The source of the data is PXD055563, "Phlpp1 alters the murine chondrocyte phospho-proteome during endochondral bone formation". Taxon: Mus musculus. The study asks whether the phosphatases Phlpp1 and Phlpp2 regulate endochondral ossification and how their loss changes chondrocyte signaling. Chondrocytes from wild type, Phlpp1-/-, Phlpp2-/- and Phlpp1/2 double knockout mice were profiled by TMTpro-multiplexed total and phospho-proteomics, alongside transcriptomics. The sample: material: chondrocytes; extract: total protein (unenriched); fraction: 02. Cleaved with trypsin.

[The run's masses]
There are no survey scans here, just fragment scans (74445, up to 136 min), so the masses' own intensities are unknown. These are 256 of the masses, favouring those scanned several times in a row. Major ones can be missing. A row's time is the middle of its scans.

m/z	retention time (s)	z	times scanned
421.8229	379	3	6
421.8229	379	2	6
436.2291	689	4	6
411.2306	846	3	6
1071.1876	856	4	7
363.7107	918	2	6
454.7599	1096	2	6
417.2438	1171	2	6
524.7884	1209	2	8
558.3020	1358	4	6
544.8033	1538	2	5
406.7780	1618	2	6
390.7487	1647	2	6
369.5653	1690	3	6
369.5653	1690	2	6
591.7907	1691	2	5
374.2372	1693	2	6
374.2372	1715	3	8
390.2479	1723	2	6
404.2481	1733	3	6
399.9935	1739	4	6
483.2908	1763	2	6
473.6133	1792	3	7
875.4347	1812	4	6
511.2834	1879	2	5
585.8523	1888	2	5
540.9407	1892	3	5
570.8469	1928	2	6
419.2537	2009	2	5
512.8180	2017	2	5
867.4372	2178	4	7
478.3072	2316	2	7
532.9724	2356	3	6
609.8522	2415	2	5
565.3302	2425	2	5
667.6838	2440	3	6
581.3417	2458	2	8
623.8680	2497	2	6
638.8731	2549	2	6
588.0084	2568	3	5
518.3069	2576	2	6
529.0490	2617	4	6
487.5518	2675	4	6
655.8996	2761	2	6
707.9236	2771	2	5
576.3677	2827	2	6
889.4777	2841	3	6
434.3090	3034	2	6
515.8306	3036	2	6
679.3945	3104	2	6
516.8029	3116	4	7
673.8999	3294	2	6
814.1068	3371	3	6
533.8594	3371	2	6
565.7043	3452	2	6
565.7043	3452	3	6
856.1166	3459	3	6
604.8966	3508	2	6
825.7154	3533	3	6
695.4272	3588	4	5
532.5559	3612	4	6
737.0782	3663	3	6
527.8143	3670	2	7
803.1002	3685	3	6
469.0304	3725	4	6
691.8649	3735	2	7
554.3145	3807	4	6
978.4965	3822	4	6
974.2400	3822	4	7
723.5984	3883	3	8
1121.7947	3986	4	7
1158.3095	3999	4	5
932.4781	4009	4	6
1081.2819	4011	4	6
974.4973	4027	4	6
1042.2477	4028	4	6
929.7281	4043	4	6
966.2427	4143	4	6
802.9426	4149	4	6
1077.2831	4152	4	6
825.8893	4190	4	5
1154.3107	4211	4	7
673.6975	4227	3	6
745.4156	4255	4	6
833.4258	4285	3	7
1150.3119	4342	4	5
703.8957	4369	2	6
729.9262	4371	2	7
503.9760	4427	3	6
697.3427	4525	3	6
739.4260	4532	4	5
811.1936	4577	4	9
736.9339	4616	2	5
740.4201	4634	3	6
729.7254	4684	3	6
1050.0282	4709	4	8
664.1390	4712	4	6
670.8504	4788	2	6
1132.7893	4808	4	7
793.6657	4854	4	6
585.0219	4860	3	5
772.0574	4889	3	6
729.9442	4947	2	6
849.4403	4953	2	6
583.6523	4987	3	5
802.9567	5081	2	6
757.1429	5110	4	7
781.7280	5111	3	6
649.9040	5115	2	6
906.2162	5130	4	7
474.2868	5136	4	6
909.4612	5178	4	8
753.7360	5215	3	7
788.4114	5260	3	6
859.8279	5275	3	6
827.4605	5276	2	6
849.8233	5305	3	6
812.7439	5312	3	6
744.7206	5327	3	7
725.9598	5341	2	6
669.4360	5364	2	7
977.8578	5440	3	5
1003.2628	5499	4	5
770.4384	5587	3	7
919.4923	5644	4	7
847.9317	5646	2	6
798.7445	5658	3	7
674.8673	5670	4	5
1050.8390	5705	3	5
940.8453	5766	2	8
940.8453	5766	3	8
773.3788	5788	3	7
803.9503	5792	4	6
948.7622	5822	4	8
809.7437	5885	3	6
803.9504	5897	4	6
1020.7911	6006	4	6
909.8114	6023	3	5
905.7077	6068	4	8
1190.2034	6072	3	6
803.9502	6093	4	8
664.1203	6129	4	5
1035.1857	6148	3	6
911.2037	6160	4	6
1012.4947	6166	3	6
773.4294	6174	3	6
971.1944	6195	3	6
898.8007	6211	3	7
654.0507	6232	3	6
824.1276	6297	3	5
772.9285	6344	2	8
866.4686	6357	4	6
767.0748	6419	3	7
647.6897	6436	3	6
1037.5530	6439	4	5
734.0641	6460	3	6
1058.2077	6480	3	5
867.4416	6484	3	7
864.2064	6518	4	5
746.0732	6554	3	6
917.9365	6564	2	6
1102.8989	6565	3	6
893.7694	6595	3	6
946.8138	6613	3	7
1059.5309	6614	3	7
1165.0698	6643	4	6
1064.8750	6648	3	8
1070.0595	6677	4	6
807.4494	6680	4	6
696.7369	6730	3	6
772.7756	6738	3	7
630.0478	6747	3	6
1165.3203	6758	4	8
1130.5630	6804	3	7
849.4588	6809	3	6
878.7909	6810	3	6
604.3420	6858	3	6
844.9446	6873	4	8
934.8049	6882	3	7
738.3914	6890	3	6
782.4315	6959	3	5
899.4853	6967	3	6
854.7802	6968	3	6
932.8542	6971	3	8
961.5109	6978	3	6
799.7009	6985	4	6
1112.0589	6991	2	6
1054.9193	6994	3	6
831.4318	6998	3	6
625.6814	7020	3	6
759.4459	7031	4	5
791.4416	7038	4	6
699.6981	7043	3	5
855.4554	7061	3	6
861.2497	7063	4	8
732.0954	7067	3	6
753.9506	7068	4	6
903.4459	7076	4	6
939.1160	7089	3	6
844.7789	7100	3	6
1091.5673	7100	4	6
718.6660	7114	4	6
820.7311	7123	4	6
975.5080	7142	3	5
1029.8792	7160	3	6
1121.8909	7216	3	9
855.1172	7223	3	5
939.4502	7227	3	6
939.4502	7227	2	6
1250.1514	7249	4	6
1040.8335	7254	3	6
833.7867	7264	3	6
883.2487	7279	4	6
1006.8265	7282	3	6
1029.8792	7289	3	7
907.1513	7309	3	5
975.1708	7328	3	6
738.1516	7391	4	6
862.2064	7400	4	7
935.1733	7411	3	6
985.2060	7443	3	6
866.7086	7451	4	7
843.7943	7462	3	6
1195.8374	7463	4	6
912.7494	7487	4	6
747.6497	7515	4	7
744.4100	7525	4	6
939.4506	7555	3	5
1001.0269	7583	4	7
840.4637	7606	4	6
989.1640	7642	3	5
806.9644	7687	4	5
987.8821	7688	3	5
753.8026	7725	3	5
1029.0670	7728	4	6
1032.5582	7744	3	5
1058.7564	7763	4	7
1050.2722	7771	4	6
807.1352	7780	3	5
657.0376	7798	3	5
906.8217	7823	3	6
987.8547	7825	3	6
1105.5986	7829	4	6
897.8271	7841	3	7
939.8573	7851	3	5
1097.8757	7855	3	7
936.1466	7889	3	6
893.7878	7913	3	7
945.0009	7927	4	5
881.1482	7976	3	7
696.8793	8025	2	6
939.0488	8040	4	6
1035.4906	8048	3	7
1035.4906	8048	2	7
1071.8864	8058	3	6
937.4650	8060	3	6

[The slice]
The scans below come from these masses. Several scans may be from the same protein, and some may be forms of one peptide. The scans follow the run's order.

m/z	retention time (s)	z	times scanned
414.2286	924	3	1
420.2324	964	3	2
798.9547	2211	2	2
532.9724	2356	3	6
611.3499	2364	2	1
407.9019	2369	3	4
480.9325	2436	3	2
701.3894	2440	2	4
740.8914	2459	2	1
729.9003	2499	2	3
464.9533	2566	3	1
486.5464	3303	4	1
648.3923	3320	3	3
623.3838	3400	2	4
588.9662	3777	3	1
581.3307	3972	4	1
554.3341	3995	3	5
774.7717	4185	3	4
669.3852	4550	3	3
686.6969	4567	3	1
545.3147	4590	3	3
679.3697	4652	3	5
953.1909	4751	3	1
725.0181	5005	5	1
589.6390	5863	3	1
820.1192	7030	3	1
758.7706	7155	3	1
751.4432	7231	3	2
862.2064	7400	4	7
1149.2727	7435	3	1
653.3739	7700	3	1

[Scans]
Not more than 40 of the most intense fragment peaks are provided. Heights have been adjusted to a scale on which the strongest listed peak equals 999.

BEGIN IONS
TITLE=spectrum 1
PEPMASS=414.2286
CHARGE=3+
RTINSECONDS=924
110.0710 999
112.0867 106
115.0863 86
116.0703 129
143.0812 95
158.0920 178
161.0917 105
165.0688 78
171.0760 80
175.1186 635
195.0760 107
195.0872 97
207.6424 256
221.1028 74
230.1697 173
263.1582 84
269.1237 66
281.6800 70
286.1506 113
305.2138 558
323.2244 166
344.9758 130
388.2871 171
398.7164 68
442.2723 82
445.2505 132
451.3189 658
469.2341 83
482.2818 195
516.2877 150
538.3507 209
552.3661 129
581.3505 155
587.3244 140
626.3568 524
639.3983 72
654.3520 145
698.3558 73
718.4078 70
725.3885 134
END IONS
Ions assigned: 175.1186 -> y1, 445.2505 -> y4, 516.2877 -> y5, 587.3244 -> y6, 442.2723 -> b1, 263.1582 -> b2(2+), 654.3520 -> b3, 725.3885 -> b4, 398.7164 -> b5(2+), 158.0920 -> y1-NH3, 286.1506 -> y2-NH3, 698.3558 -> y7-H2O, 626.3568 -> a3, 115.0863 -> int. AA-CO, 143.0812 -> int. AA, 110.0710 -> immonium H, 112.0867 -> immonium R-NH3, 305.2138 -> tag ion
Proposed sequence: [TMTpro]-HT[Dehydrated]EAAAAQR (80%); or [TMTpro]-HTE[Dehydrated]AAAAQR (5%)
The peaks do not settle the modification site.
Protein: Heterogeneous nuclear ribonucleoprotein D0 (Hnrnpd, Q60668)

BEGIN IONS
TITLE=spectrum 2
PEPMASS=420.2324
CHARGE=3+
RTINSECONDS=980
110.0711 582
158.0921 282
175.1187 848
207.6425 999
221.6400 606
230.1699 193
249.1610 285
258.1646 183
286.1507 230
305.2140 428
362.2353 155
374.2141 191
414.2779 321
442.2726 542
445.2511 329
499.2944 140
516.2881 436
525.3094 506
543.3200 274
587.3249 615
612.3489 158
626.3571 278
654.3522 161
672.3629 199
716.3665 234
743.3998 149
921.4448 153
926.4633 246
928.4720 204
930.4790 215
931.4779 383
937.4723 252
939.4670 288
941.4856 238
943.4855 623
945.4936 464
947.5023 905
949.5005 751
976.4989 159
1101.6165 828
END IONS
Ions assigned: 175.1187 -> y1, 374.2141 -> y3, 445.2511 -> y4, 516.2881 -> y5, 587.3249 -> y6, 716.3665 -> y7, 442.2726 -> b1, 221.6400 -> b1(2+), 543.3200 -> b2, 672.3629 -> b3, 743.3998 -> b4, 158.0921 -> y1-NH3, 286.1507 -> y2-NH3, 525.3094 -> b2-H2O, 654.3522 -> b3-H2O, 414.2779 -> a1, 110.0711 -> immonium H, 305.2140 -> tag ion
Proposed sequence: [TMTpro]-HTEAAAAQR (99%)
Protein: Heterogeneous nuclear ribonucleoprotein D0 (Hnrnpd, Q60668)

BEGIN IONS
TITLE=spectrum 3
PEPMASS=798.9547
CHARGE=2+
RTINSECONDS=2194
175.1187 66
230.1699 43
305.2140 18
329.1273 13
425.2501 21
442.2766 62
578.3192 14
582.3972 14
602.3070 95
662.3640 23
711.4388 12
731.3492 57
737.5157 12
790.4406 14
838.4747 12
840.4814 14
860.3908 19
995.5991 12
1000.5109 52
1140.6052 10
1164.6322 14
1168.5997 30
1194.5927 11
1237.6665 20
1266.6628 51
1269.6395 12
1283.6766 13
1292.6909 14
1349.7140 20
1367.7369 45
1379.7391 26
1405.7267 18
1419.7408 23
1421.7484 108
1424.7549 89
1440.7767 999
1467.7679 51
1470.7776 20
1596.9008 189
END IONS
Ions assigned: 175.1187 -> y1, 442.2766 -> y4, 602.3070 -> y5, 731.3492 -> y6, 860.3908 -> y7, 737.5157 -> b1, 995.5991 -> b3, 578.3192 -> b4(2+), 662.3640 -> b6(2+), 425.2501 -> y4-NH3, 790.4406 -> precursor-NH3(2+), 1596.9008 -> precursor, 305.2140 -> tag ion
Proposed sequence: [TMTpro]-K[TMTpro]EEC[Carbamidomethyl]PAVR (99%)
Protein: Protein disulfide-isomerase (P4hb, P09103)

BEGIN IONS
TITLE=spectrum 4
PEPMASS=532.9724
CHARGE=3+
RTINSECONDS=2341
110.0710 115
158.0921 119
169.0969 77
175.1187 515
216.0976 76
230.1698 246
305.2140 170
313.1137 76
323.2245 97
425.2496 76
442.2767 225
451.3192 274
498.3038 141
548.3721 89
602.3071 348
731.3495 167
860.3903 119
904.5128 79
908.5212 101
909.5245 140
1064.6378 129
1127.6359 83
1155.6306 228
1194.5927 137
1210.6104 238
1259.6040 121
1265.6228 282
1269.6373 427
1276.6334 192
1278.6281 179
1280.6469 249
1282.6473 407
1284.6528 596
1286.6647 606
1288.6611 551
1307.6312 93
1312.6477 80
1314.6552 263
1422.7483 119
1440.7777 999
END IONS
Same neutral mass as scan 3, in a different charge state, but 2 min later. Shared peaks include scan 3's y1, y4, y5, y6 and y7.
Ions assigned: 175.1187 -> y1, 442.2767 -> y4, 602.3071 -> y5, 731.3495 -> y6, 860.3903 -> y7, 498.3038 -> b3(2+), 1155.6306 -> b4, 158.0921 -> y1-NH3, 425.2496 -> y4-NH3, 1127.6359 -> a4, 305.2140 -> tag ion
Proposed sequence: [TMTpro]-K[TMTpro]EEC[Carbamidomethyl]PAVR (99%)
Protein: Protein disulfide-isomerase (P4hb, P09103)

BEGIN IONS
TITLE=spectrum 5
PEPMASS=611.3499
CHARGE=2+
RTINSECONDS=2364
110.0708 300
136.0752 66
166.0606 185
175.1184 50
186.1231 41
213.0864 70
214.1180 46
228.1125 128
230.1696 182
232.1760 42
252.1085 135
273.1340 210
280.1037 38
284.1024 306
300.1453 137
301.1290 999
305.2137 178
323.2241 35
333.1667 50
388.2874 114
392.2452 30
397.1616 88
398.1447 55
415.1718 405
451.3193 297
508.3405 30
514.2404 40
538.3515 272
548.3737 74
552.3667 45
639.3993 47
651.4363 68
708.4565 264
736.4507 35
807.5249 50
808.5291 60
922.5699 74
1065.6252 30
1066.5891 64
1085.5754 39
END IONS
Ions assigned: 451.3193 -> y1, 538.3515 -> y2, 651.4363 -> y3, 708.4565 -> y4, 807.5249 -> y5, 301.1290 -> b2, 415.1718 -> b3, 514.2404 -> b4, 397.1616 -> b3-H2O, 398.1447 -> b3-NH3, 273.1340 -> a2, 186.1231 -> int. NV-CO, 214.1180 -> int. NV, 252.1085 -> int. HN, 110.0708 -> immonium H, 136.0752 -> immonium Y, 305.2137 -> tag ion
Proposed sequence: YHNVGLSK[TMTpro] (99%)
Protein: Heterogeneous nuclear ribonucleoprotein D0 (Hnrnpd, Q60668)

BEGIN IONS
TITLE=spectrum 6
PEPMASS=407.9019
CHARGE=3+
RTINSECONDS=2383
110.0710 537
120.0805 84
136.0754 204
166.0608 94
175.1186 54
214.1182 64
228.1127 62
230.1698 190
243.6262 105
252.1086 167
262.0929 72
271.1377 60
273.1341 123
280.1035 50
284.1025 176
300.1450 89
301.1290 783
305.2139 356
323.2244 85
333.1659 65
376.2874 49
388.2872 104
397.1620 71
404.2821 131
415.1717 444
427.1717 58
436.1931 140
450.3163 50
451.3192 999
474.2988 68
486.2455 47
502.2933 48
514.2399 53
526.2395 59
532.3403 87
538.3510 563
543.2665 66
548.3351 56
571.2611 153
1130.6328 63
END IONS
Same neutral mass as scan 5, at another charge and at about the same time. Shared peaks include that scan's b2, b3, b4, y1 and y2.
Ions assigned: 451.3192 -> y1, 538.3510 -> y2, 301.1290 -> b2, 415.1717 -> b3, 514.2399 -> b4, 571.2611 -> b5, 397.1620 -> b3-H2O, 273.1341 -> a2, 486.2455 -> a4, 543.2665 -> a5, 214.1182 -> int. NV, 252.1086 -> int. HN, 271.1377 -> int. NVG, 110.0710 -> immonium H, 136.0754 -> immonium Y, 305.2139 -> tag ion
Proposed sequence: YHNVGLSK[TMTpro] (99%)
Protein: Heterogeneous nuclear ribonucleoprotein D0 (Hnrnpd, Q60668)

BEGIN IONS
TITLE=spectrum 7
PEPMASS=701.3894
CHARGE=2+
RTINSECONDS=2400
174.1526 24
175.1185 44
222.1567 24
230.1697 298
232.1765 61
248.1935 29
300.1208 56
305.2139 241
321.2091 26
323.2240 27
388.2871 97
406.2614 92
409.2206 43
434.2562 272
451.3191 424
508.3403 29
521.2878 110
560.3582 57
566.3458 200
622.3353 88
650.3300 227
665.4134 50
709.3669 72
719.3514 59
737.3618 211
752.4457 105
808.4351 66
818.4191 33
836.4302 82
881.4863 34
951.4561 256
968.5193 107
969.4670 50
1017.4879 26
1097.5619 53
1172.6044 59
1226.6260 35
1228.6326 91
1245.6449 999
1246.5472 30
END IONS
Ions assigned: 451.3191 -> y1, 566.3458 -> y2, 665.4134 -> y3, 752.4457 -> y4, 881.4863 -> y5, 968.5193 -> y6, 434.2562 -> b1, 521.2878 -> b2, 650.3300 -> b3, 737.3618 -> b4, 836.4302 -> b5, 951.4561 -> b6, 719.3514 -> b4-H2O, 818.4191 -> b5-H2O, 406.2614 -> a1, 622.3353 -> a3, 709.3669 -> a4, 808.4351 -> a5, 305.2139 -> tag ion
Proposed sequence: [TMTpro]-ESESVDK[TMTpro] (99%)
Protein: Heterogeneous nuclear ribonucleoprotein D0 (Hnrnpd, Q60668)

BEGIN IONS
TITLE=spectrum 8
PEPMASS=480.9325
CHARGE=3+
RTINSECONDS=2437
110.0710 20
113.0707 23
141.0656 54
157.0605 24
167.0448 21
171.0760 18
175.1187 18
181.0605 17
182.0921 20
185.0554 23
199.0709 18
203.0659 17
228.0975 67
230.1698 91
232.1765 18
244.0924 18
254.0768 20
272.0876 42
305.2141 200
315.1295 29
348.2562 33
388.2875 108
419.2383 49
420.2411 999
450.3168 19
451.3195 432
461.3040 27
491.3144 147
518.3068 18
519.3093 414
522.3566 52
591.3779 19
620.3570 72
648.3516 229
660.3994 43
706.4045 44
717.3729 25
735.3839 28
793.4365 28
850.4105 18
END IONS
Ions assigned: 451.3195 -> y1, 522.3566 -> y2, 591.3779 -> y3, 706.4045 -> y4, 793.4365 -> y5, 420.2411 -> b1, 519.3093 -> b2, 648.3516 -> b3, 735.3839 -> b4, 850.4105 -> b5, 717.3729 -> b4-H2O, 491.3144 -> a2, 620.3570 -> a3, 113.0707 -> int. S[Dehydrated]A-CO, 141.0656 -> int. S[Dehydrated]A, 157.0605 -> int. DS[Dehydrated]-CO, 167.0448 -> int. DS[Dehydrated]-H2O, 185.0554 -> int. DS[Dehydrated], 203.0659 -> int. SD, 254.0768 -> int. SDS[Dehydrated]-H2O, 272.0876 -> int. SDS[Dehydrated], 305.2141 -> tag ion
Proposed sequence: [TMTpro]-DVESDS[Dehydrated]AK[TMTpro] (85%)
Protein: Protein disulfide-isomerase (P4hb, P09103)

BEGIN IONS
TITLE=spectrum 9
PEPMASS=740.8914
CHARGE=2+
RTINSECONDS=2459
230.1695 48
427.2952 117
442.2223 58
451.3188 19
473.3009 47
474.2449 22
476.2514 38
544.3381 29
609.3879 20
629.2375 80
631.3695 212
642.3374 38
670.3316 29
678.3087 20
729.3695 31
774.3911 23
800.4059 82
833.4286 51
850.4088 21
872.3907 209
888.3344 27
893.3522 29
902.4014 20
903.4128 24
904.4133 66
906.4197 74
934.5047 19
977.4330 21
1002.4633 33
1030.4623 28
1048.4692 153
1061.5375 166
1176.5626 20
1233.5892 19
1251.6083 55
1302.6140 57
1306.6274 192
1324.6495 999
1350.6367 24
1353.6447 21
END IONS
Ions assigned: 451.3188 -> y1, 609.3879 -> y3, 833.4286 -> y5, 1061.5375 -> y7, 872.3907 -> b5, 1030.4623 -> b7, 729.3695 -> y4-NH3, 1002.4633 -> a7
Proposed sequence: [TMTpro]-DVESDSAK[TMTpro] and a sodium ion in place of a proton (+21.982 Da), position not fixed by the fragments (90%)
Protein: Protein disulfide-isomerase (P4hb, P09103)

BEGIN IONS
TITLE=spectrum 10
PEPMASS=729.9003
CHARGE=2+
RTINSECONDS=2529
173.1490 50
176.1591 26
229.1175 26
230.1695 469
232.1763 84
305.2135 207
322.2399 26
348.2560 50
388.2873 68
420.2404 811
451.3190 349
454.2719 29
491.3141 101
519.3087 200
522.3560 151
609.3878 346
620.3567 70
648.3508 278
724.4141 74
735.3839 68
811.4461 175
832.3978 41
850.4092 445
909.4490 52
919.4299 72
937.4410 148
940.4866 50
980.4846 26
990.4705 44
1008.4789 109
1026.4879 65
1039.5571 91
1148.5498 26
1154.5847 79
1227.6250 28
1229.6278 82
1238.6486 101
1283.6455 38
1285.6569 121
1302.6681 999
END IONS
Against scan 8, the neutral mass is about 18.01 Da heavier. Recurring here: scan 8's b1, b2, b3, b4, b5, y1 and y2. Moved by the same mass: that scan's y3 to 609.3878, y4 to 724.4141, y5 to 811.4461.
Ions assigned: 451.3190 -> y1, 522.3560 -> y2, 609.3878 -> y3, 724.4141 -> y4, 811.4461 -> y5, 940.4866 -> y6, 1039.5571 -> y7, 420.2404 -> b1, 519.3087 -> b2, 648.3508 -> b3, 735.3839 -> b4, 850.4092 -> b5, 937.4410 -> b6, 1008.4789 -> b7, 832.3978 -> b5-H2O, 919.4299 -> b6-H2O, 990.4705 -> b7-H2O, 491.3141 -> a2, 620.3567 -> a3, 909.4490 -> a6, 980.4846 -> a7, 229.1175 -> int. VE, 305.2135 -> tag ion
Proposed sequence: [TMTpro]-DVESDSAK[TMTpro] (99%)
Protein: Protein disulfide-isomerase (P4hb, P09103)

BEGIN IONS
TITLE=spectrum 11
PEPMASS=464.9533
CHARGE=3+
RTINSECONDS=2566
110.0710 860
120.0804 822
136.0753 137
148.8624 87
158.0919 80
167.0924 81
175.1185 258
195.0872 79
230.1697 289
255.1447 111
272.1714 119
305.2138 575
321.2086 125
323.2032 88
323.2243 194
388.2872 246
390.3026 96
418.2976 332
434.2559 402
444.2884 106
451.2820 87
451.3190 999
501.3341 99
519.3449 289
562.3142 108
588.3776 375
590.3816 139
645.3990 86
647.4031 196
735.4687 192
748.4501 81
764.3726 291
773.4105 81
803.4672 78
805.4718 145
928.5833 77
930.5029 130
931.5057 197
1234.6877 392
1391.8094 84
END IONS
Ions assigned: 451.3190 -> y1, 588.3776 -> y2, 645.3990 -> y3, 323.2032 -> y3(2+), 803.4672 -> y5, 418.2976 -> b1, 519.3449 -> b2, 590.3816 -> b3, 647.4031 -> b4, 748.4501 -> b5, 805.4718 -> b6, 501.3341 -> b2-H2O, 390.3026 -> a1, 167.0924 -> int. GH-CO, 195.0872 -> int. GH, 110.0710 -> immonium H, 305.2138 -> tag ion
Proposed sequence: [TMTpro]-LTAGTGHK[TMTpro] (99%)
Protein: Nuclear pore complex protein Nup160 (Nup160, Q9Z0W3)

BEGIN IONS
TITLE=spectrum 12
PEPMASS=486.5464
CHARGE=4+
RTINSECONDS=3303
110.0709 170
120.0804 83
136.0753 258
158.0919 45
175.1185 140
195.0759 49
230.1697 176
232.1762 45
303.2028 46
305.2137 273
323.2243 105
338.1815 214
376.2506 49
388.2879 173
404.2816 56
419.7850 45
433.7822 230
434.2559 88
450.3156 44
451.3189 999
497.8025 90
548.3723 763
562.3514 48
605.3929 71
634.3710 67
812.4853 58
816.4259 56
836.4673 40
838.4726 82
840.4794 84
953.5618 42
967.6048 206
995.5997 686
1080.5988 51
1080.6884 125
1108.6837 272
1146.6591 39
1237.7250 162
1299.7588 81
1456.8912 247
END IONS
Ions assigned: 451.3189 -> y1, 548.3723 -> y2, 605.3929 -> y3, 303.2028 -> y3(2+), 434.2559 -> b1, 433.7822 -> b2(2+), 995.5997 -> b3, 1108.6837 -> b4, 1237.7250 -> b5, 967.6048 -> a3, 1080.6884 -> a4, 562.3514 -> int. K[TMTpro]E, 305.2137 -> tag ion
Proposed sequence: [TMTpro]-EK[TMTpro]ELETGPK[TMTpro] (99%)
Protein: Src substrate cortactin (Cttn, Q60598)

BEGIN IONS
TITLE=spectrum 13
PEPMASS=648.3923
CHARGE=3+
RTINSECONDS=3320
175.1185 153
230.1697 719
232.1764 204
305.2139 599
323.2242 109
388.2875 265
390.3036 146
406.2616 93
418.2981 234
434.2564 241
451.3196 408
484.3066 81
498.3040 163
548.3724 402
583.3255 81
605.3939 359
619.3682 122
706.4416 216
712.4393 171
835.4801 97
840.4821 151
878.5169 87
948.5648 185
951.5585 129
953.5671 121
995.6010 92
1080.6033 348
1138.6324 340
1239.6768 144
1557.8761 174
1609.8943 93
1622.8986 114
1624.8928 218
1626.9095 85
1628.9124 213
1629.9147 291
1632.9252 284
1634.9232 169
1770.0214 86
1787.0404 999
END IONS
The same neutral mass as scan 12, at another charge and at about the same time. Shared peaks include scan 12's b1, b3, y1, y2 and y3.
Ions assigned: 451.3196 -> y1, 548.3724 -> y2, 605.3939 -> y3, 706.4416 -> y4, 835.4801 -> y5, 948.5648 -> y6, 434.2564 -> b1, 995.6010 -> b3, 498.3040 -> b3(2+), 619.3682 -> b5(2+), 406.2616 -> a1, 305.2139 -> tag ion
Proposed sequence: [TMTpro]-EK[TMTpro]ELETGPK[TMTpro] (99%)
Protein: Src substrate cortactin (Cttn, Q60598)

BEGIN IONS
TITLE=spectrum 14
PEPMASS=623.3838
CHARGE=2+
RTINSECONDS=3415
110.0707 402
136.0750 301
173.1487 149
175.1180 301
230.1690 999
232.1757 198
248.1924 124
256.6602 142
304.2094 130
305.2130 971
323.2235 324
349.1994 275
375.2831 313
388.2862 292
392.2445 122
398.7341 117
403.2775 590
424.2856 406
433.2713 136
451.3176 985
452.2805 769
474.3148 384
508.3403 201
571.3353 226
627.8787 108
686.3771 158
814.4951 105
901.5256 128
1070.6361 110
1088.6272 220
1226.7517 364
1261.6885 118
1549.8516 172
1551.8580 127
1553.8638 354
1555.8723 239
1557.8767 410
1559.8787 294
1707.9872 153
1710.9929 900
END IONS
Ions assigned: -
Proposed sequence: unassigned

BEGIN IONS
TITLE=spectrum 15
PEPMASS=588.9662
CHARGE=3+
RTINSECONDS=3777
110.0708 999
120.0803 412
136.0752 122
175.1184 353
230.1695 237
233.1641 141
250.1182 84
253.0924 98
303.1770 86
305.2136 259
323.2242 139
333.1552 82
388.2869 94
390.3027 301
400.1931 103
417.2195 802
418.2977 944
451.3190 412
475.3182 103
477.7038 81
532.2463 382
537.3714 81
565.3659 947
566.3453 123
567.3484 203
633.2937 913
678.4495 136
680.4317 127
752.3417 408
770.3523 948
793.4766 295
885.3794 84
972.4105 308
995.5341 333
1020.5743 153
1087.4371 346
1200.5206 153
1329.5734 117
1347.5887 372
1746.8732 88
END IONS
Ions assigned: 175.1184 -> y1, 303.1770 -> y2, 417.2195 -> y3, 532.2463 -> y4, 633.2937 -> y5, 770.3523 -> y6, 885.3794 -> y7, 972.4105 -> y8, 1087.4371 -> y9, 1200.5206 -> y10, 1347.5887 -> y11, 418.2977 -> b1, 565.3659 -> b2, 678.4495 -> b3, 793.4766 -> b4, 995.5341 -> b6, 400.1931 -> y3-NH3, 752.3417 -> y6-H2O, 477.7038 -> y8-H2O(2+), 1329.5734 -> y11-H2O, 390.3027 -> a1, 537.3714 -> a2, 253.0924 -> int. DH, 110.0708 -> immonium H, 120.0803 -> immonium F, 305.2136 -> tag ion
Proposed sequence: [TMTpro]-IFIDSDHTDNQR (99%)
Protein: Protein disulfide-isomerase (P4hb, P09103)

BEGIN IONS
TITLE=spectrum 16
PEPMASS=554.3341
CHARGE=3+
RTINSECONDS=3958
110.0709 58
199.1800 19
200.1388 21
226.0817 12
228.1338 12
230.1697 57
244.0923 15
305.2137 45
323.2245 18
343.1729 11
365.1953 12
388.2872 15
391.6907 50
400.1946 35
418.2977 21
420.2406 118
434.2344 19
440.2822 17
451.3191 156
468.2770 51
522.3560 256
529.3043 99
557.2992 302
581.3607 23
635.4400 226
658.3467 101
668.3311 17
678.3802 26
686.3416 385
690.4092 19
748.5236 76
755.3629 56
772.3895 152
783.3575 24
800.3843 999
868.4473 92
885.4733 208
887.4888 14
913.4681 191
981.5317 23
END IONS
Ions assigned: 451.3191 -> y1, 522.3560 -> y2, 635.4400 -> y3, 748.5236 -> y4, 420.2406 -> b1, 557.2992 -> b2, 686.3416 -> b3, 800.3843 -> b4, 913.4681 -> b5, 668.3311 -> b3-H2O, 783.3575 -> b4-NH3, 391.6907 -> b4-H2O(2+), 529.3043 -> a2, 658.3467 -> a3, 772.3895 -> a4, 885.4733 -> a5, 200.1388 -> int. NI-CO, 226.0817 -> int. EN-H2O, 228.1338 -> int. NI, 244.0923 -> int. EN, 110.0709 -> immonium H, 305.2137 -> tag ion
Proposed sequence: [TMTpro]-DHENIIIAK[TMTpro] (99%)
Protein: Protein disulfide-isomerase (P4hb, P09103)

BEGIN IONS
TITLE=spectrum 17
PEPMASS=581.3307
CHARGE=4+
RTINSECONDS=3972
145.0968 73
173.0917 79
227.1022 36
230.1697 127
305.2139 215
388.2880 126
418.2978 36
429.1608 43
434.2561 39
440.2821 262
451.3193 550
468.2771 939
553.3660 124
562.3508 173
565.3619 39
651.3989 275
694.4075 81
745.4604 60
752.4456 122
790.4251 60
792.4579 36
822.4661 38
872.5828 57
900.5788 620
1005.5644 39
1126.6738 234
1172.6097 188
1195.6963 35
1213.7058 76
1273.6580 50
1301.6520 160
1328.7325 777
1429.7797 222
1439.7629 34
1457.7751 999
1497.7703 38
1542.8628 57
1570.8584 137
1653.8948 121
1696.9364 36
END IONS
Ions assigned: 451.3193 -> y1, 651.3989 -> y3, 752.4456 -> y4, 468.2771 -> b1, 900.5788 -> b2, 1126.6738 -> b4, 1213.7058 -> b5, 1328.7325 -> b6, 1457.7751 -> b7, 1570.8584 -> b8, 562.3508 -> y2-H2O, 1195.6963 -> b5-H2O, 1439.7629 -> b7-H2O, 1653.8948 -> b9-H2O, 440.2821 -> a1, 872.5828 -> a2, 1429.7797 -> a7, 1542.8628 -> a8, 145.0968 -> int. TA-CO, 173.0917 -> int. TA, 227.1022 -> int. PE, 429.1608 -> int. PESD, 305.2139 -> tag ion
Proposed sequence: [TMTpro]-YK[TMTpro]PESDELTAEK[TMTpro] (99%)
Protein: Protein disulfide-isomerase (P4hb, P09103)

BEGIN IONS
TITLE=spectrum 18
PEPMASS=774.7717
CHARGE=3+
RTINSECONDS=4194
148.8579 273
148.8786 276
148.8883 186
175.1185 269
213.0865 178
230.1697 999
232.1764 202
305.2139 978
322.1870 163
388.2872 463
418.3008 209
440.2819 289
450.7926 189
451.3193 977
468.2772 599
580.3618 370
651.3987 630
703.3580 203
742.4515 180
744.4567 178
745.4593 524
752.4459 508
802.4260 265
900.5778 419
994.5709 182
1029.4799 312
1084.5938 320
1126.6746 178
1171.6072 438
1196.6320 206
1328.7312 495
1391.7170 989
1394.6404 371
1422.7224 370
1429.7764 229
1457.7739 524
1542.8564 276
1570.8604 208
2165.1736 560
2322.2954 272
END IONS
The same neutral mass as scan 17, at another charge, but 4 min later. Shared peaks include scan 17's b2, b4, b6, b7, b8, y1, y3 and y4.
Ions assigned: 451.3193 -> y1, 580.3618 -> y2, 651.3987 -> y3, 752.4459 -> y4, 994.5709 -> y6, 1196.6320 -> y8, 1422.7224 -> y10, 468.2772 -> b1, 900.5778 -> b2, 450.7926 -> b2(2+), 1126.6746 -> b4, 1328.7312 -> b6, 1457.7739 -> b7, 1570.8604 -> b8, 703.3580 -> y10-NH3(2+), 440.2819 -> a1, 1429.7764 -> a7, 1542.8564 -> a8, 2322.2954 -> precursor, 305.2139 -> tag ion
Proposed sequence: [TMTpro]-YK[TMTpro]PESDELTAEK[TMTpro] (99%)
Protein: Protein disulfide-isomerase (P4hb, P09103)

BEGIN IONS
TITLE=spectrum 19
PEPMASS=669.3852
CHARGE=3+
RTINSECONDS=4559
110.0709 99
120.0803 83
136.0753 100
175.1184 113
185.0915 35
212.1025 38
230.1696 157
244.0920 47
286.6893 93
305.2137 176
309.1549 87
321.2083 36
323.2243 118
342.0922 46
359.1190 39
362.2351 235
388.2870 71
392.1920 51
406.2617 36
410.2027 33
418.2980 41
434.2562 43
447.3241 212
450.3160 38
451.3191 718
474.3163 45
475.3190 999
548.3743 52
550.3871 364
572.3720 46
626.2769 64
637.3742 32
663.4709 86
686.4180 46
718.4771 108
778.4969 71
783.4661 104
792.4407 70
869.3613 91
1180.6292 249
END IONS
Ions assigned: 451.3191 -> y1, 550.3871 -> y2, 663.4709 -> y3, 778.4969 -> y4, 362.2351 -> b1, 475.3190 -> b2, 572.3720 -> b3, 783.4661 -> b5, 447.3241 -> a2, 212.1025 -> int. PN, 244.0920 -> int. DQ, 309.1549 -> int. PPN, 359.1190 -> int. DQD, 410.2027 -> int. PPNT, 626.2769 -> int. PPNTTD, 305.2137 -> tag ion
Proposed sequence: [TMTpro]-GLPPNTTDQDLVK[TMTpro] (99%)
Protein: RNA-binding motif, single-stranded-interacting protein 1 (Rbms1, Q91W59)

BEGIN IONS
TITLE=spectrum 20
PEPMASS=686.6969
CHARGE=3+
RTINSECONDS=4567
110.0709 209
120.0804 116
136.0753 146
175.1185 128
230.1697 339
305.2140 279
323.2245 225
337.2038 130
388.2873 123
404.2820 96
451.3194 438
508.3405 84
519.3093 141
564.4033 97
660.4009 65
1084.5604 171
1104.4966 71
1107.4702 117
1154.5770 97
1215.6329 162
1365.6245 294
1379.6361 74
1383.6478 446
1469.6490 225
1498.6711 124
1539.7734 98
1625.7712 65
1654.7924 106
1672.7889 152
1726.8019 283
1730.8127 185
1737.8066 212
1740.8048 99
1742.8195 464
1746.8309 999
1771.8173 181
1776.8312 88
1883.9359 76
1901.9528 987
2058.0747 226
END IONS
Ions assigned: 451.3194 -> y1, 508.3405 -> y2, 1154.5770 -> y7, 1539.7734 -> y11, 1654.7924 -> y12, 404.2820 -> b1, 519.3093 -> b2, 2058.0747 -> precursor, 120.0804 -> immonium F, 136.0753 -> immonium Y, 305.2140 -> tag ion
Proposed sequence: [TMTpro]-VDQSAVGFEYQGK[TMTpro] and a sodium ion in place of a proton (+21.982 Da), position not fixed by the fragments (40%)
Protein: Src substrate cortactin (Cttn, Q60598), if the peptide is right

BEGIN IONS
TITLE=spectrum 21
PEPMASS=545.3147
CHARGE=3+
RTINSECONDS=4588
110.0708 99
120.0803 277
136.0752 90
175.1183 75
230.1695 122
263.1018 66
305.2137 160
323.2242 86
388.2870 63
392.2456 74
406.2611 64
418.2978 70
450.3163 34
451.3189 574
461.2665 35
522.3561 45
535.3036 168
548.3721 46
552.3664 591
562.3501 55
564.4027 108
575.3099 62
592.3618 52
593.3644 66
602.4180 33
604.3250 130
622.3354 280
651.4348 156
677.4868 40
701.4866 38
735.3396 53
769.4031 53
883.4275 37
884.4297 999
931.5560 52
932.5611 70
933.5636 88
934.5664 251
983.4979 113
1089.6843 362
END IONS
Ions assigned: 451.3189 -> y1, 552.3664 -> y2, 651.4348 -> y3, 406.2611 -> b1, 535.3036 -> b2, 622.3354 -> b3, 769.4031 -> b4, 884.4297 -> b5, 983.4979 -> b6, 604.3250 -> b3-H2O, 263.1018 -> int. FD, 120.0803 -> immonium F, 305.2137 -> tag ion
Proposed sequence: [TMTpro]-TESFDVVTK[TMTpro] (99%)
Protein: Claudin domain-containing protein 1 (Cldnd1, Q9CQX5)

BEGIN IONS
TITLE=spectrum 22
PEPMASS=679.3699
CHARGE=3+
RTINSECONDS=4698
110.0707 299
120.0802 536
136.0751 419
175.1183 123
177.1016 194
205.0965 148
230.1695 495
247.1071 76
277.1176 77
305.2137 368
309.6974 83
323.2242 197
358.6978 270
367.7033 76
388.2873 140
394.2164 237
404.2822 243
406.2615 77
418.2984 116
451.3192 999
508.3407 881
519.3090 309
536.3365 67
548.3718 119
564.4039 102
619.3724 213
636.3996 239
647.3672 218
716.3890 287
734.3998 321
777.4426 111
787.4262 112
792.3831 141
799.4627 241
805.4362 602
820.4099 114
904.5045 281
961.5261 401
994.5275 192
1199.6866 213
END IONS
Ions assigned: 451.3192 -> y1, 508.3407 -> y2, 636.3996 -> y3, 799.4627 -> y4, 404.2822 -> b1, 519.3090 -> b2, 647.3672 -> b3, 734.3998 -> b4, 805.4362 -> b5, 904.5045 -> b6, 961.5261 -> b7, 716.3890 -> b4-H2O, 787.4262 -> b5-H2O, 619.3724 -> a3, 777.4426 -> a5, 177.1016 -> int. GF-CO, 205.0965 -> int. GF, 277.1176 -> int. FE, 120.0802 -> immonium F, 136.0751 -> immonium Y, 305.2137 -> tag ion
Proposed sequence: [TMTpro]-VDQSAVGFEYQGK[TMTpro] (99%)
Protein: Src substrate cortactin (Cttn, Q60598)

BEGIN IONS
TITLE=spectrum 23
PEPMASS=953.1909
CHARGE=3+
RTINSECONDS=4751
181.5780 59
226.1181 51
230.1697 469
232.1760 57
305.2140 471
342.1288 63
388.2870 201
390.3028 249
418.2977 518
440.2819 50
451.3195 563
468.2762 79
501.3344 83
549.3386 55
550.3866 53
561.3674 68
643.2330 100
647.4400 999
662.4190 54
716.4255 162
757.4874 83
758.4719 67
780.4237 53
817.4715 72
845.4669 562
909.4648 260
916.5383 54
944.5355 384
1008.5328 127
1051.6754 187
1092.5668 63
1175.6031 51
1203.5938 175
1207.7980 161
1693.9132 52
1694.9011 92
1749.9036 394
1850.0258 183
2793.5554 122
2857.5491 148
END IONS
Ions assigned: 451.3195 -> y1, 550.3866 -> y2, 647.4400 -> y3, 1207.7980 -> y5, 1850.0258 -> y10, 418.2977 -> b1, 780.4237 -> b4, 909.4648 -> b5, 1008.5328 -> b6, 757.4874 -> y4-H2O, 758.4719 -> y4-NH3, 501.3344 -> b2-CH4SO, 716.4255 -> b4-CH4SO, 845.4669 -> b5-CH4SO, 944.5355 -> b6-CH4SO, 390.3028 -> a1, 2857.5491 -> precursor, 226.1181 -> int. QP, 342.1288 -> int. PED, 561.3674 -> int. K[TMTpro]Q, 643.2330 -> int. PEDWD, 305.2140 -> tag ion
Proposed sequence: [TMTpro]-LM[Oxidation]SQEVPEDWDK[TMTpro]QPVK[TMTpro] (99%)
Protein: Protein disulfide-isomerase (P4hb, P09103)

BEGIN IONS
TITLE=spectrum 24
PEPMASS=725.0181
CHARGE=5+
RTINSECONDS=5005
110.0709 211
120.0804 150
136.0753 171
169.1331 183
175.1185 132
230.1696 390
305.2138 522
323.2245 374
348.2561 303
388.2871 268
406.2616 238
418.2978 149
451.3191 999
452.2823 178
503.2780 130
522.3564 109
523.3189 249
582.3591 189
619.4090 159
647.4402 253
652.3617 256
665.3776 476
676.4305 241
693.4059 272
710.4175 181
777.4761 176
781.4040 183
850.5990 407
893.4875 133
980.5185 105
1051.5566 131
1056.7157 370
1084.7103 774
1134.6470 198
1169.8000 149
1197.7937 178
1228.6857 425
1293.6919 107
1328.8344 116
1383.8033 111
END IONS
Compared with scan 23, the neutral mass is about 763.50 Da heavier. Shared peaks include that scan's b1, y1 and y3.
Ions assigned: 451.3191 -> y1, 647.4402 -> y3, 418.2978 -> b1, 850.5990 -> b2, 1084.7103 -> b4, 1197.7937 -> b5, 1328.8344 -> b6, 1056.7157 -> a4, 1169.8000 -> a5, 110.0709 -> immonium H, 305.2138 -> tag ion
Proposed sequence: [TMTpro]-IK[TMTpro]PHLMSQEVPEDWDK[TMTpro]QPVK[TMTpro] (90%)
Protein: Protein disulfide-isomerase (P4hb, P09103)

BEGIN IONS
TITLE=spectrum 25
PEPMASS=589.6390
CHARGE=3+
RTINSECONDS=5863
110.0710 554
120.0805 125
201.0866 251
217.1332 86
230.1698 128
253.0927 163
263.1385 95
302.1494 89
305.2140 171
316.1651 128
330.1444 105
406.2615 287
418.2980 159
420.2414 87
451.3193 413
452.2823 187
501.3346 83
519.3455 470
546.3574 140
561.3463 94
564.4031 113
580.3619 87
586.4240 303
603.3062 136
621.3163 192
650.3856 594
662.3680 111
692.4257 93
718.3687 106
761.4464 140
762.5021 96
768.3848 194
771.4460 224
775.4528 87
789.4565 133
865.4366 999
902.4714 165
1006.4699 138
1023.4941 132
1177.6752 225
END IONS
Ions assigned: 263.1385 -> y2, 621.3163 -> y5, 768.3848 -> y6, 865.4366 -> y7, 406.2615 -> b1, 519.3455 -> b2, 650.3856 -> b3, 902.4714 -> b5, 501.3346 -> b2-H2O, 253.0927 -> int. HD, 316.1651 -> int. PFA, 603.3062 -> int. PFAMR, 110.0710 -> immonium H, 120.0805 -> immonium F, 305.2140 -> tag ion
Proposed sequence: [TMTpro]-TIMHDPFAMRPF (99%)
Protein: Phosphoenolpyruvate carboxykinase [GTP], mitochondrial (Pck2, Q8BH04)

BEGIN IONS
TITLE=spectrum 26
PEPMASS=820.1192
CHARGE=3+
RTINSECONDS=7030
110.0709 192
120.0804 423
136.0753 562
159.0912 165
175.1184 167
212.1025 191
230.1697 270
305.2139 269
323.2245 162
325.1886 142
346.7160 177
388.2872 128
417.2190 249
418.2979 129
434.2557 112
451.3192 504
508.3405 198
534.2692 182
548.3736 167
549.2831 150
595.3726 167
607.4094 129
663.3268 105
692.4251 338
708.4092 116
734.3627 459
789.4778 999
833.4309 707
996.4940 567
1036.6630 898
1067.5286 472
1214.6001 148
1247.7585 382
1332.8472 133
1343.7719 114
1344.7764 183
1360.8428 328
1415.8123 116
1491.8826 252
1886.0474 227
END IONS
Ions assigned: 451.3192 -> y1, 595.3726 -> y3, 692.4251 -> y4, 346.7160 -> y4(2+), 789.4778 -> y5, 434.2557 -> b1, 549.2831 -> b2, 663.3268 -> b3, 734.3627 -> b4, 833.4309 -> b5, 996.4940 -> b6, 1067.5286 -> b7, 1214.6001 -> b8, 120.0804 -> immonium F, 136.0753 -> immonium Y, 305.2139 -> tag ion
Proposed sequence: [TMTpro]-EN[Deamidated]NAVYAFLGLTAPPGSK[TMTpro] (95%)
Protein: Adapter Sh3bgrl (Sh3bgrl, Q9JJU8)

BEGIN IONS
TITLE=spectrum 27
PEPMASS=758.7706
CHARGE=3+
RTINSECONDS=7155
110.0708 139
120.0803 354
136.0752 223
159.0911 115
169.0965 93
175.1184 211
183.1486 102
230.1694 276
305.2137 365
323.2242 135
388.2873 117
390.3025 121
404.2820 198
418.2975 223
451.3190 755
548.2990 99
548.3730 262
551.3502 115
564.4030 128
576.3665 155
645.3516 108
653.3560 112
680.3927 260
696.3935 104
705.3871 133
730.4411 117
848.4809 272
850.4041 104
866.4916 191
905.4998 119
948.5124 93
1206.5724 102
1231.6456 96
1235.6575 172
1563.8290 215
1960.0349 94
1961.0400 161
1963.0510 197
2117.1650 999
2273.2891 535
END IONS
Ions assigned: -
Proposed sequence: no reliable match

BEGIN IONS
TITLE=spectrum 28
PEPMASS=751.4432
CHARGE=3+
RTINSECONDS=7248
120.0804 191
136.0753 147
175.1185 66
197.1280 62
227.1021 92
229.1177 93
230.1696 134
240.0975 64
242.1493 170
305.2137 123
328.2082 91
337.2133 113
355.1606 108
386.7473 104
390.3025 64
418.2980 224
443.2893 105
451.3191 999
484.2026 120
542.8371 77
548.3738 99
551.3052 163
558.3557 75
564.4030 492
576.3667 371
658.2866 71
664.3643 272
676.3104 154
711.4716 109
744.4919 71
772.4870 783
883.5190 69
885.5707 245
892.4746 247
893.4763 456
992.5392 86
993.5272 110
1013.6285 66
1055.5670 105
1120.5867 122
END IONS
Ions assigned: 451.3191 -> y1, 564.4030 -> y2, 711.4716 -> y3, 883.5190 -> y5, 1055.5670 -> y7, 418.2980 -> b1, 576.3667 -> b3, 772.4870 -> b5, 885.5707 -> b6, 1013.6285 -> b7, 558.3557 -> b3-H2O, 390.3025 -> a1, 548.3738 -> a3, 744.4919 -> a5, 197.1280 -> int. PV, 242.1493 -> int. LQ, 120.0804 -> immonium F, 305.2137 -> tag ion
Proposed sequence: [TMTpro]-LGTPVLQALGDGDFIK[TMTpro] (99%)
Protein: Phosphoenolpyruvate carboxykinase [GTP], mitochondrial (Pck2, Q8BH04)

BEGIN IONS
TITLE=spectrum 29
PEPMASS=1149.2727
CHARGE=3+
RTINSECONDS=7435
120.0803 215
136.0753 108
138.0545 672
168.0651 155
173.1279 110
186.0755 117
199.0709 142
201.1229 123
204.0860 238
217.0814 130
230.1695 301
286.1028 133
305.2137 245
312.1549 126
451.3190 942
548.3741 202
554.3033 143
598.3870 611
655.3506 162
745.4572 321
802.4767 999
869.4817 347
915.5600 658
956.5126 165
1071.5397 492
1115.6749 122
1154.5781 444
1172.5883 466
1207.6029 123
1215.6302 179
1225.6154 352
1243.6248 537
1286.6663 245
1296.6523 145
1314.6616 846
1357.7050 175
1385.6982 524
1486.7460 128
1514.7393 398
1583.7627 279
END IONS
Ions assigned: 451.3190 -> y1, 598.3870 -> y2, 745.4572 -> y3, 802.4767 -> y4, 915.5600 -> y5, 1115.6749 -> y7, 554.3033 -> b6, 655.3506 -> b7, 869.4817 -> b9, 956.5126 -> b10, 1071.5397 -> b11, 1172.5883 -> b12, 1243.6248 -> b13, 1314.6616 -> b14, 1385.6982 -> b15, 1514.7393 -> b16, 1154.5781 -> b12-H2O, 1225.6154 -> b13-H2O, 1296.6523 -> b14-H2O, 1583.7627 -> b17-H2O, 1215.6302 -> a13, 1286.6663 -> a14, 1357.7050 -> a15, 1486.7460 -> a16, 173.1279 -> int. LS-CO, 199.0709 -> int. DT-H2O, 201.1229 -> int. LS, 217.0814 -> int. DT, 120.0803 -> immonium F, 305.2137 -> tag ion
Proposed sequence: RTGPAATTLSDTAAAESLVDSSEVTVIGFFK[TMTpro] (99%)
Protein: Protein disulfide-isomerase (P4hb, P09103)

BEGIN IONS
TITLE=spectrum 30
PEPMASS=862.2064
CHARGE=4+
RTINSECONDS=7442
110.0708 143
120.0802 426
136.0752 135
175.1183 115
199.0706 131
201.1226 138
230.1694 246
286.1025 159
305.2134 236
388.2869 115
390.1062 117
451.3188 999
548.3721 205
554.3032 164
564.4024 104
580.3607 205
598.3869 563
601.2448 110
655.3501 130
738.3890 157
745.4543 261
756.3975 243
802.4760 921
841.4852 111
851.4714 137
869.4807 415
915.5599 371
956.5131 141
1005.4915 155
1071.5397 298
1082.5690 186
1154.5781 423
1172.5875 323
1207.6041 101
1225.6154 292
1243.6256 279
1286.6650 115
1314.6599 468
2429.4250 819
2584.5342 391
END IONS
Same neutral mass as scan 29, in a different charge state and at about the same time. Shared peaks include that scan's b12, b13, b14, y1, y2, y3, y4 and y5.
Ions assigned: 451.3188 -> y1, 598.3869 -> y2, 745.4543 -> y3, 802.4760 -> y4, 915.5599 -> y5, 554.3032 -> b6, 655.3501 -> b7, 756.3975 -> b8, 869.4807 -> b9, 956.5131 -> b10, 1071.5397 -> b11, 1172.5875 -> b12, 1243.6256 -> b13, 1314.6599 -> b14, 738.3890 -> b8-H2O, 851.4714 -> b9-H2O, 1154.5781 -> b12-H2O, 1225.6154 -> b13-H2O, 841.4852 -> a9, 1286.6650 -> a14, 201.1226 -> int. LS, 120.0802 -> immonium F, 305.2134 -> tag ion
Proposed sequence: RTGPAATTLSDTAAAESLVDSSEVTVIGFFK[TMTpro] (90%)
Protein: Protein disulfide-isomerase (P4hb, P09103)

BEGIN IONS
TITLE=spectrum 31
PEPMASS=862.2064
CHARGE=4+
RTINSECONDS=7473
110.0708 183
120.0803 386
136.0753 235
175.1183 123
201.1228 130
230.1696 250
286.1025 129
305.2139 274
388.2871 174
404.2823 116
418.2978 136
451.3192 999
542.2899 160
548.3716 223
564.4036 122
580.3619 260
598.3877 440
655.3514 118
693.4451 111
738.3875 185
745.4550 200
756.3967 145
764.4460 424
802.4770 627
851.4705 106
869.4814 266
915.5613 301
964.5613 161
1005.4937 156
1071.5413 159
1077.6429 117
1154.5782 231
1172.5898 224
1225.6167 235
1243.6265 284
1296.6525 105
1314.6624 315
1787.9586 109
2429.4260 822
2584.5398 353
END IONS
The same precursor as scan 30. Shared peaks include that scan's b12, b13, b14, y1, y2, y3, y4 and y5.
Ions assigned: 451.3192 -> y1, 598.3877 -> y2, 745.4550 -> y3, 802.4770 -> y4, 915.5613 -> y5, 655.3514 -> b7, 756.3967 -> b8, 869.4814 -> b9, 1071.5413 -> b11, 1172.5898 -> b12, 1243.6265 -> b13, 1314.6624 -> b14, 738.3875 -> b8-H2O, 851.4705 -> b9-H2O, 1154.5782 -> b12-H2O, 1225.6167 -> b13-H2O, 1296.6525 -> b14-H2O, 201.1228 -> int. LS, 120.0803 -> immonium F, 305.2139 -> tag ion
Proposed sequence: RTGPAATTLSDTAAAESLVDSSEVTVIGFFK[TMTpro] (90%)
Protein: Protein disulfide-isomerase (P4hb, P09103)

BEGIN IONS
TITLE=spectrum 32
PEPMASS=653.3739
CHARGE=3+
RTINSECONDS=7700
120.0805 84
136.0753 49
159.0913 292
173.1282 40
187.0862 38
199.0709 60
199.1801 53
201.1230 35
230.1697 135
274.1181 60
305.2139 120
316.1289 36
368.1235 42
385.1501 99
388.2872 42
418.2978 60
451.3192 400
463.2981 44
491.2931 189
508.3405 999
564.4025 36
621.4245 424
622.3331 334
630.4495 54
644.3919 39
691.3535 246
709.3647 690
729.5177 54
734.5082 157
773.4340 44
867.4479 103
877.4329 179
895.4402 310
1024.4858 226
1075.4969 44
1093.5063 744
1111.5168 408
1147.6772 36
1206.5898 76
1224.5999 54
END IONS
Ions assigned: 451.3192 -> y1, 508.3405 -> y2, 621.4245 -> y3, 734.5082 -> y4, 491.2931 -> b1, 622.3331 -> b2, 709.3647 -> b3, 895.4402 -> b4, 1024.4858 -> b5, 1111.5168 -> b6, 1224.5999 -> b7, 691.3535 -> b3-H2O, 877.4329 -> b4-H2O, 1093.5063 -> b6-H2O, 1206.5898 -> b7-H2O, 463.2981 -> a1, 867.4479 -> a4, 173.1282 -> int. SI-CO, 201.1230 -> int. SI, 274.1181 -> int. SW, 316.1289 -> int. WE, 159.0913 -> immonium W, 305.2139 -> tag ion
Proposed sequence: [TMTpro]-WMSWESILLGK[TMTpro] (99%)
Protein: Discoidin domain-containing receptor 2 (Ddr2, Q62371)

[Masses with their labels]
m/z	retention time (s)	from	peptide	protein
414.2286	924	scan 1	[TMTpro]-HT[Dehydrated]EAAAAQR (site uncertain)	Hnrnpd
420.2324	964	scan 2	[TMTpro]-HTEAAAAQR	Hnrnpd
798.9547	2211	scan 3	[TMTpro]-K[TMTpro]EEC[Carbamidomethyl]PAVR	P4hb
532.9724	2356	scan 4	[TMTpro]-K[TMTpro]EEC[Carbamidomethyl]PAVR	P4hb
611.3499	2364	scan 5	YHNVGLSK[TMTpro]	Hnrnpd
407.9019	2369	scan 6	YHNVGLSK[TMTpro]	Hnrnpd
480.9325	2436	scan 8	[TMTpro]-DVESDS[Dehydrated]AK[TMTpro]	P4hb
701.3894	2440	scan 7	[TMTpro]-ESESVDK[TMTpro]	Hnrnpd
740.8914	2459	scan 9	[TMTpro]-DVESDSAK[TMTpro] + a sodium ion in place of a proton (+21.982 Da) (site open)	P4hb
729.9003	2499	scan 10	[TMTpro]-DVESDSAK[TMTpro]	P4hb
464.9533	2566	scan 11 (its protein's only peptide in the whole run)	[TMTpro]-LTAGTGHK[TMTpro]	Nup160 (rests on one peptide)
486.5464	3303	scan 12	[TMTpro]-EK[TMTpro]ELETGPK[TMTpro]	Cttn
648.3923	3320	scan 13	[TMTpro]-EK[TMTpro]ELETGPK[TMTpro]	Cttn
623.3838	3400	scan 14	unassigned	-
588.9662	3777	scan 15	[TMTpro]-IFIDSDHTDNQR	P4hb
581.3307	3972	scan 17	[TMTpro]-YK[TMTpro]PESDELTAEK[TMTpro]	P4hb
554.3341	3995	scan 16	[TMTpro]-DHENIIIAK[TMTpro]	P4hb
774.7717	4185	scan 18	[TMTpro]-YK[TMTpro]PESDELTAEK[TMTpro]	P4hb
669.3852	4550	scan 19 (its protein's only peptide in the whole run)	[TMTpro]-GLPPNTTDQDLVK[TMTpro]	Rbms1 (rests on one peptide)
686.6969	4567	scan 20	[TMTpro]-VDQSAVGFEYQGK[TMTpro] plus a sodium ion in place of a proton (+21.982 Da), site not determined (only a guess)	Cttn, if the peptide is right
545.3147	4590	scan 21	[TMTpro]-TESFDVVTK[TMTpro]	Cldnd1
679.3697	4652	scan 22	[TMTpro]-VDQSAVGFEYQGK[TMTpro]	Cttn
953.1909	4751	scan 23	[TMTpro]-LM[Oxidation]SQEVPEDWDK[TMTpro]QPVK[TMTpro]	P4hb
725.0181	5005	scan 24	[TMTpro]-IK[TMTpro]PHLMSQEVPEDWDK[TMTpro]QPVK[TMTpro]	P4hb
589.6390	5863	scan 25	[TMTpro]-TIMHDPFAMRPF	Pck2
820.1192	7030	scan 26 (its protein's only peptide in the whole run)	[TMTpro]-EN[Deamidated]NAVYAFLGLTAPPGSK[TMTpro]	Sh3bgrl (rests on one peptide)
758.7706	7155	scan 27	unassigned	-
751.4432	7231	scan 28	[TMTpro]-LGTPVLQALGDGDFIK[TMTpro]	Pck2
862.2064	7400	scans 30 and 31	RTGPAATTLSDTAAAESLVDSSEVTVIGFFK[TMTpro]	P4hb
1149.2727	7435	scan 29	RTGPAATTLSDTAAAESLVDSSEVTVIGFFK[TMTpro]	P4hb
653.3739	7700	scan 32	[TMTpro]-WMSWESILLGK[TMTpro]	Ddr2

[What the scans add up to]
- Scans 1, 2, 5, 6 and 7: 3 peptides of Heterogeneous nuclear ribonucleoprotein D0 (Hnrnpd, Q60668). These scans cover residues 86-94, 147-153 and 244-251 of its 355 residues.
- Scans 3, 4, 8, 9, 10, 15, 16, 17, 18, 23, 24, 29, 30 and 31: 8 peptides of Protein disulfide-isomerase (P4hb, P09103). These scans cover residues 134-172, 291-302, 311-318, 329-340, 353-372 and 418-426 of its 509 residues.
- Scans 12, 13 and 22: 2 peptides of Src substrate cortactin (Cttn, Q60598). These scans cover residues 71-79 and 132-144 of its 546 residues. Scan 20 may belong here too.
- Scans 25 and 28: 2 peptides of Phosphoenolpyruvate carboxykinase [GTP], mitochondrial (Pck2, Q8BH04). These scans cover residues 194-209 and 492-503 of its 640 residues.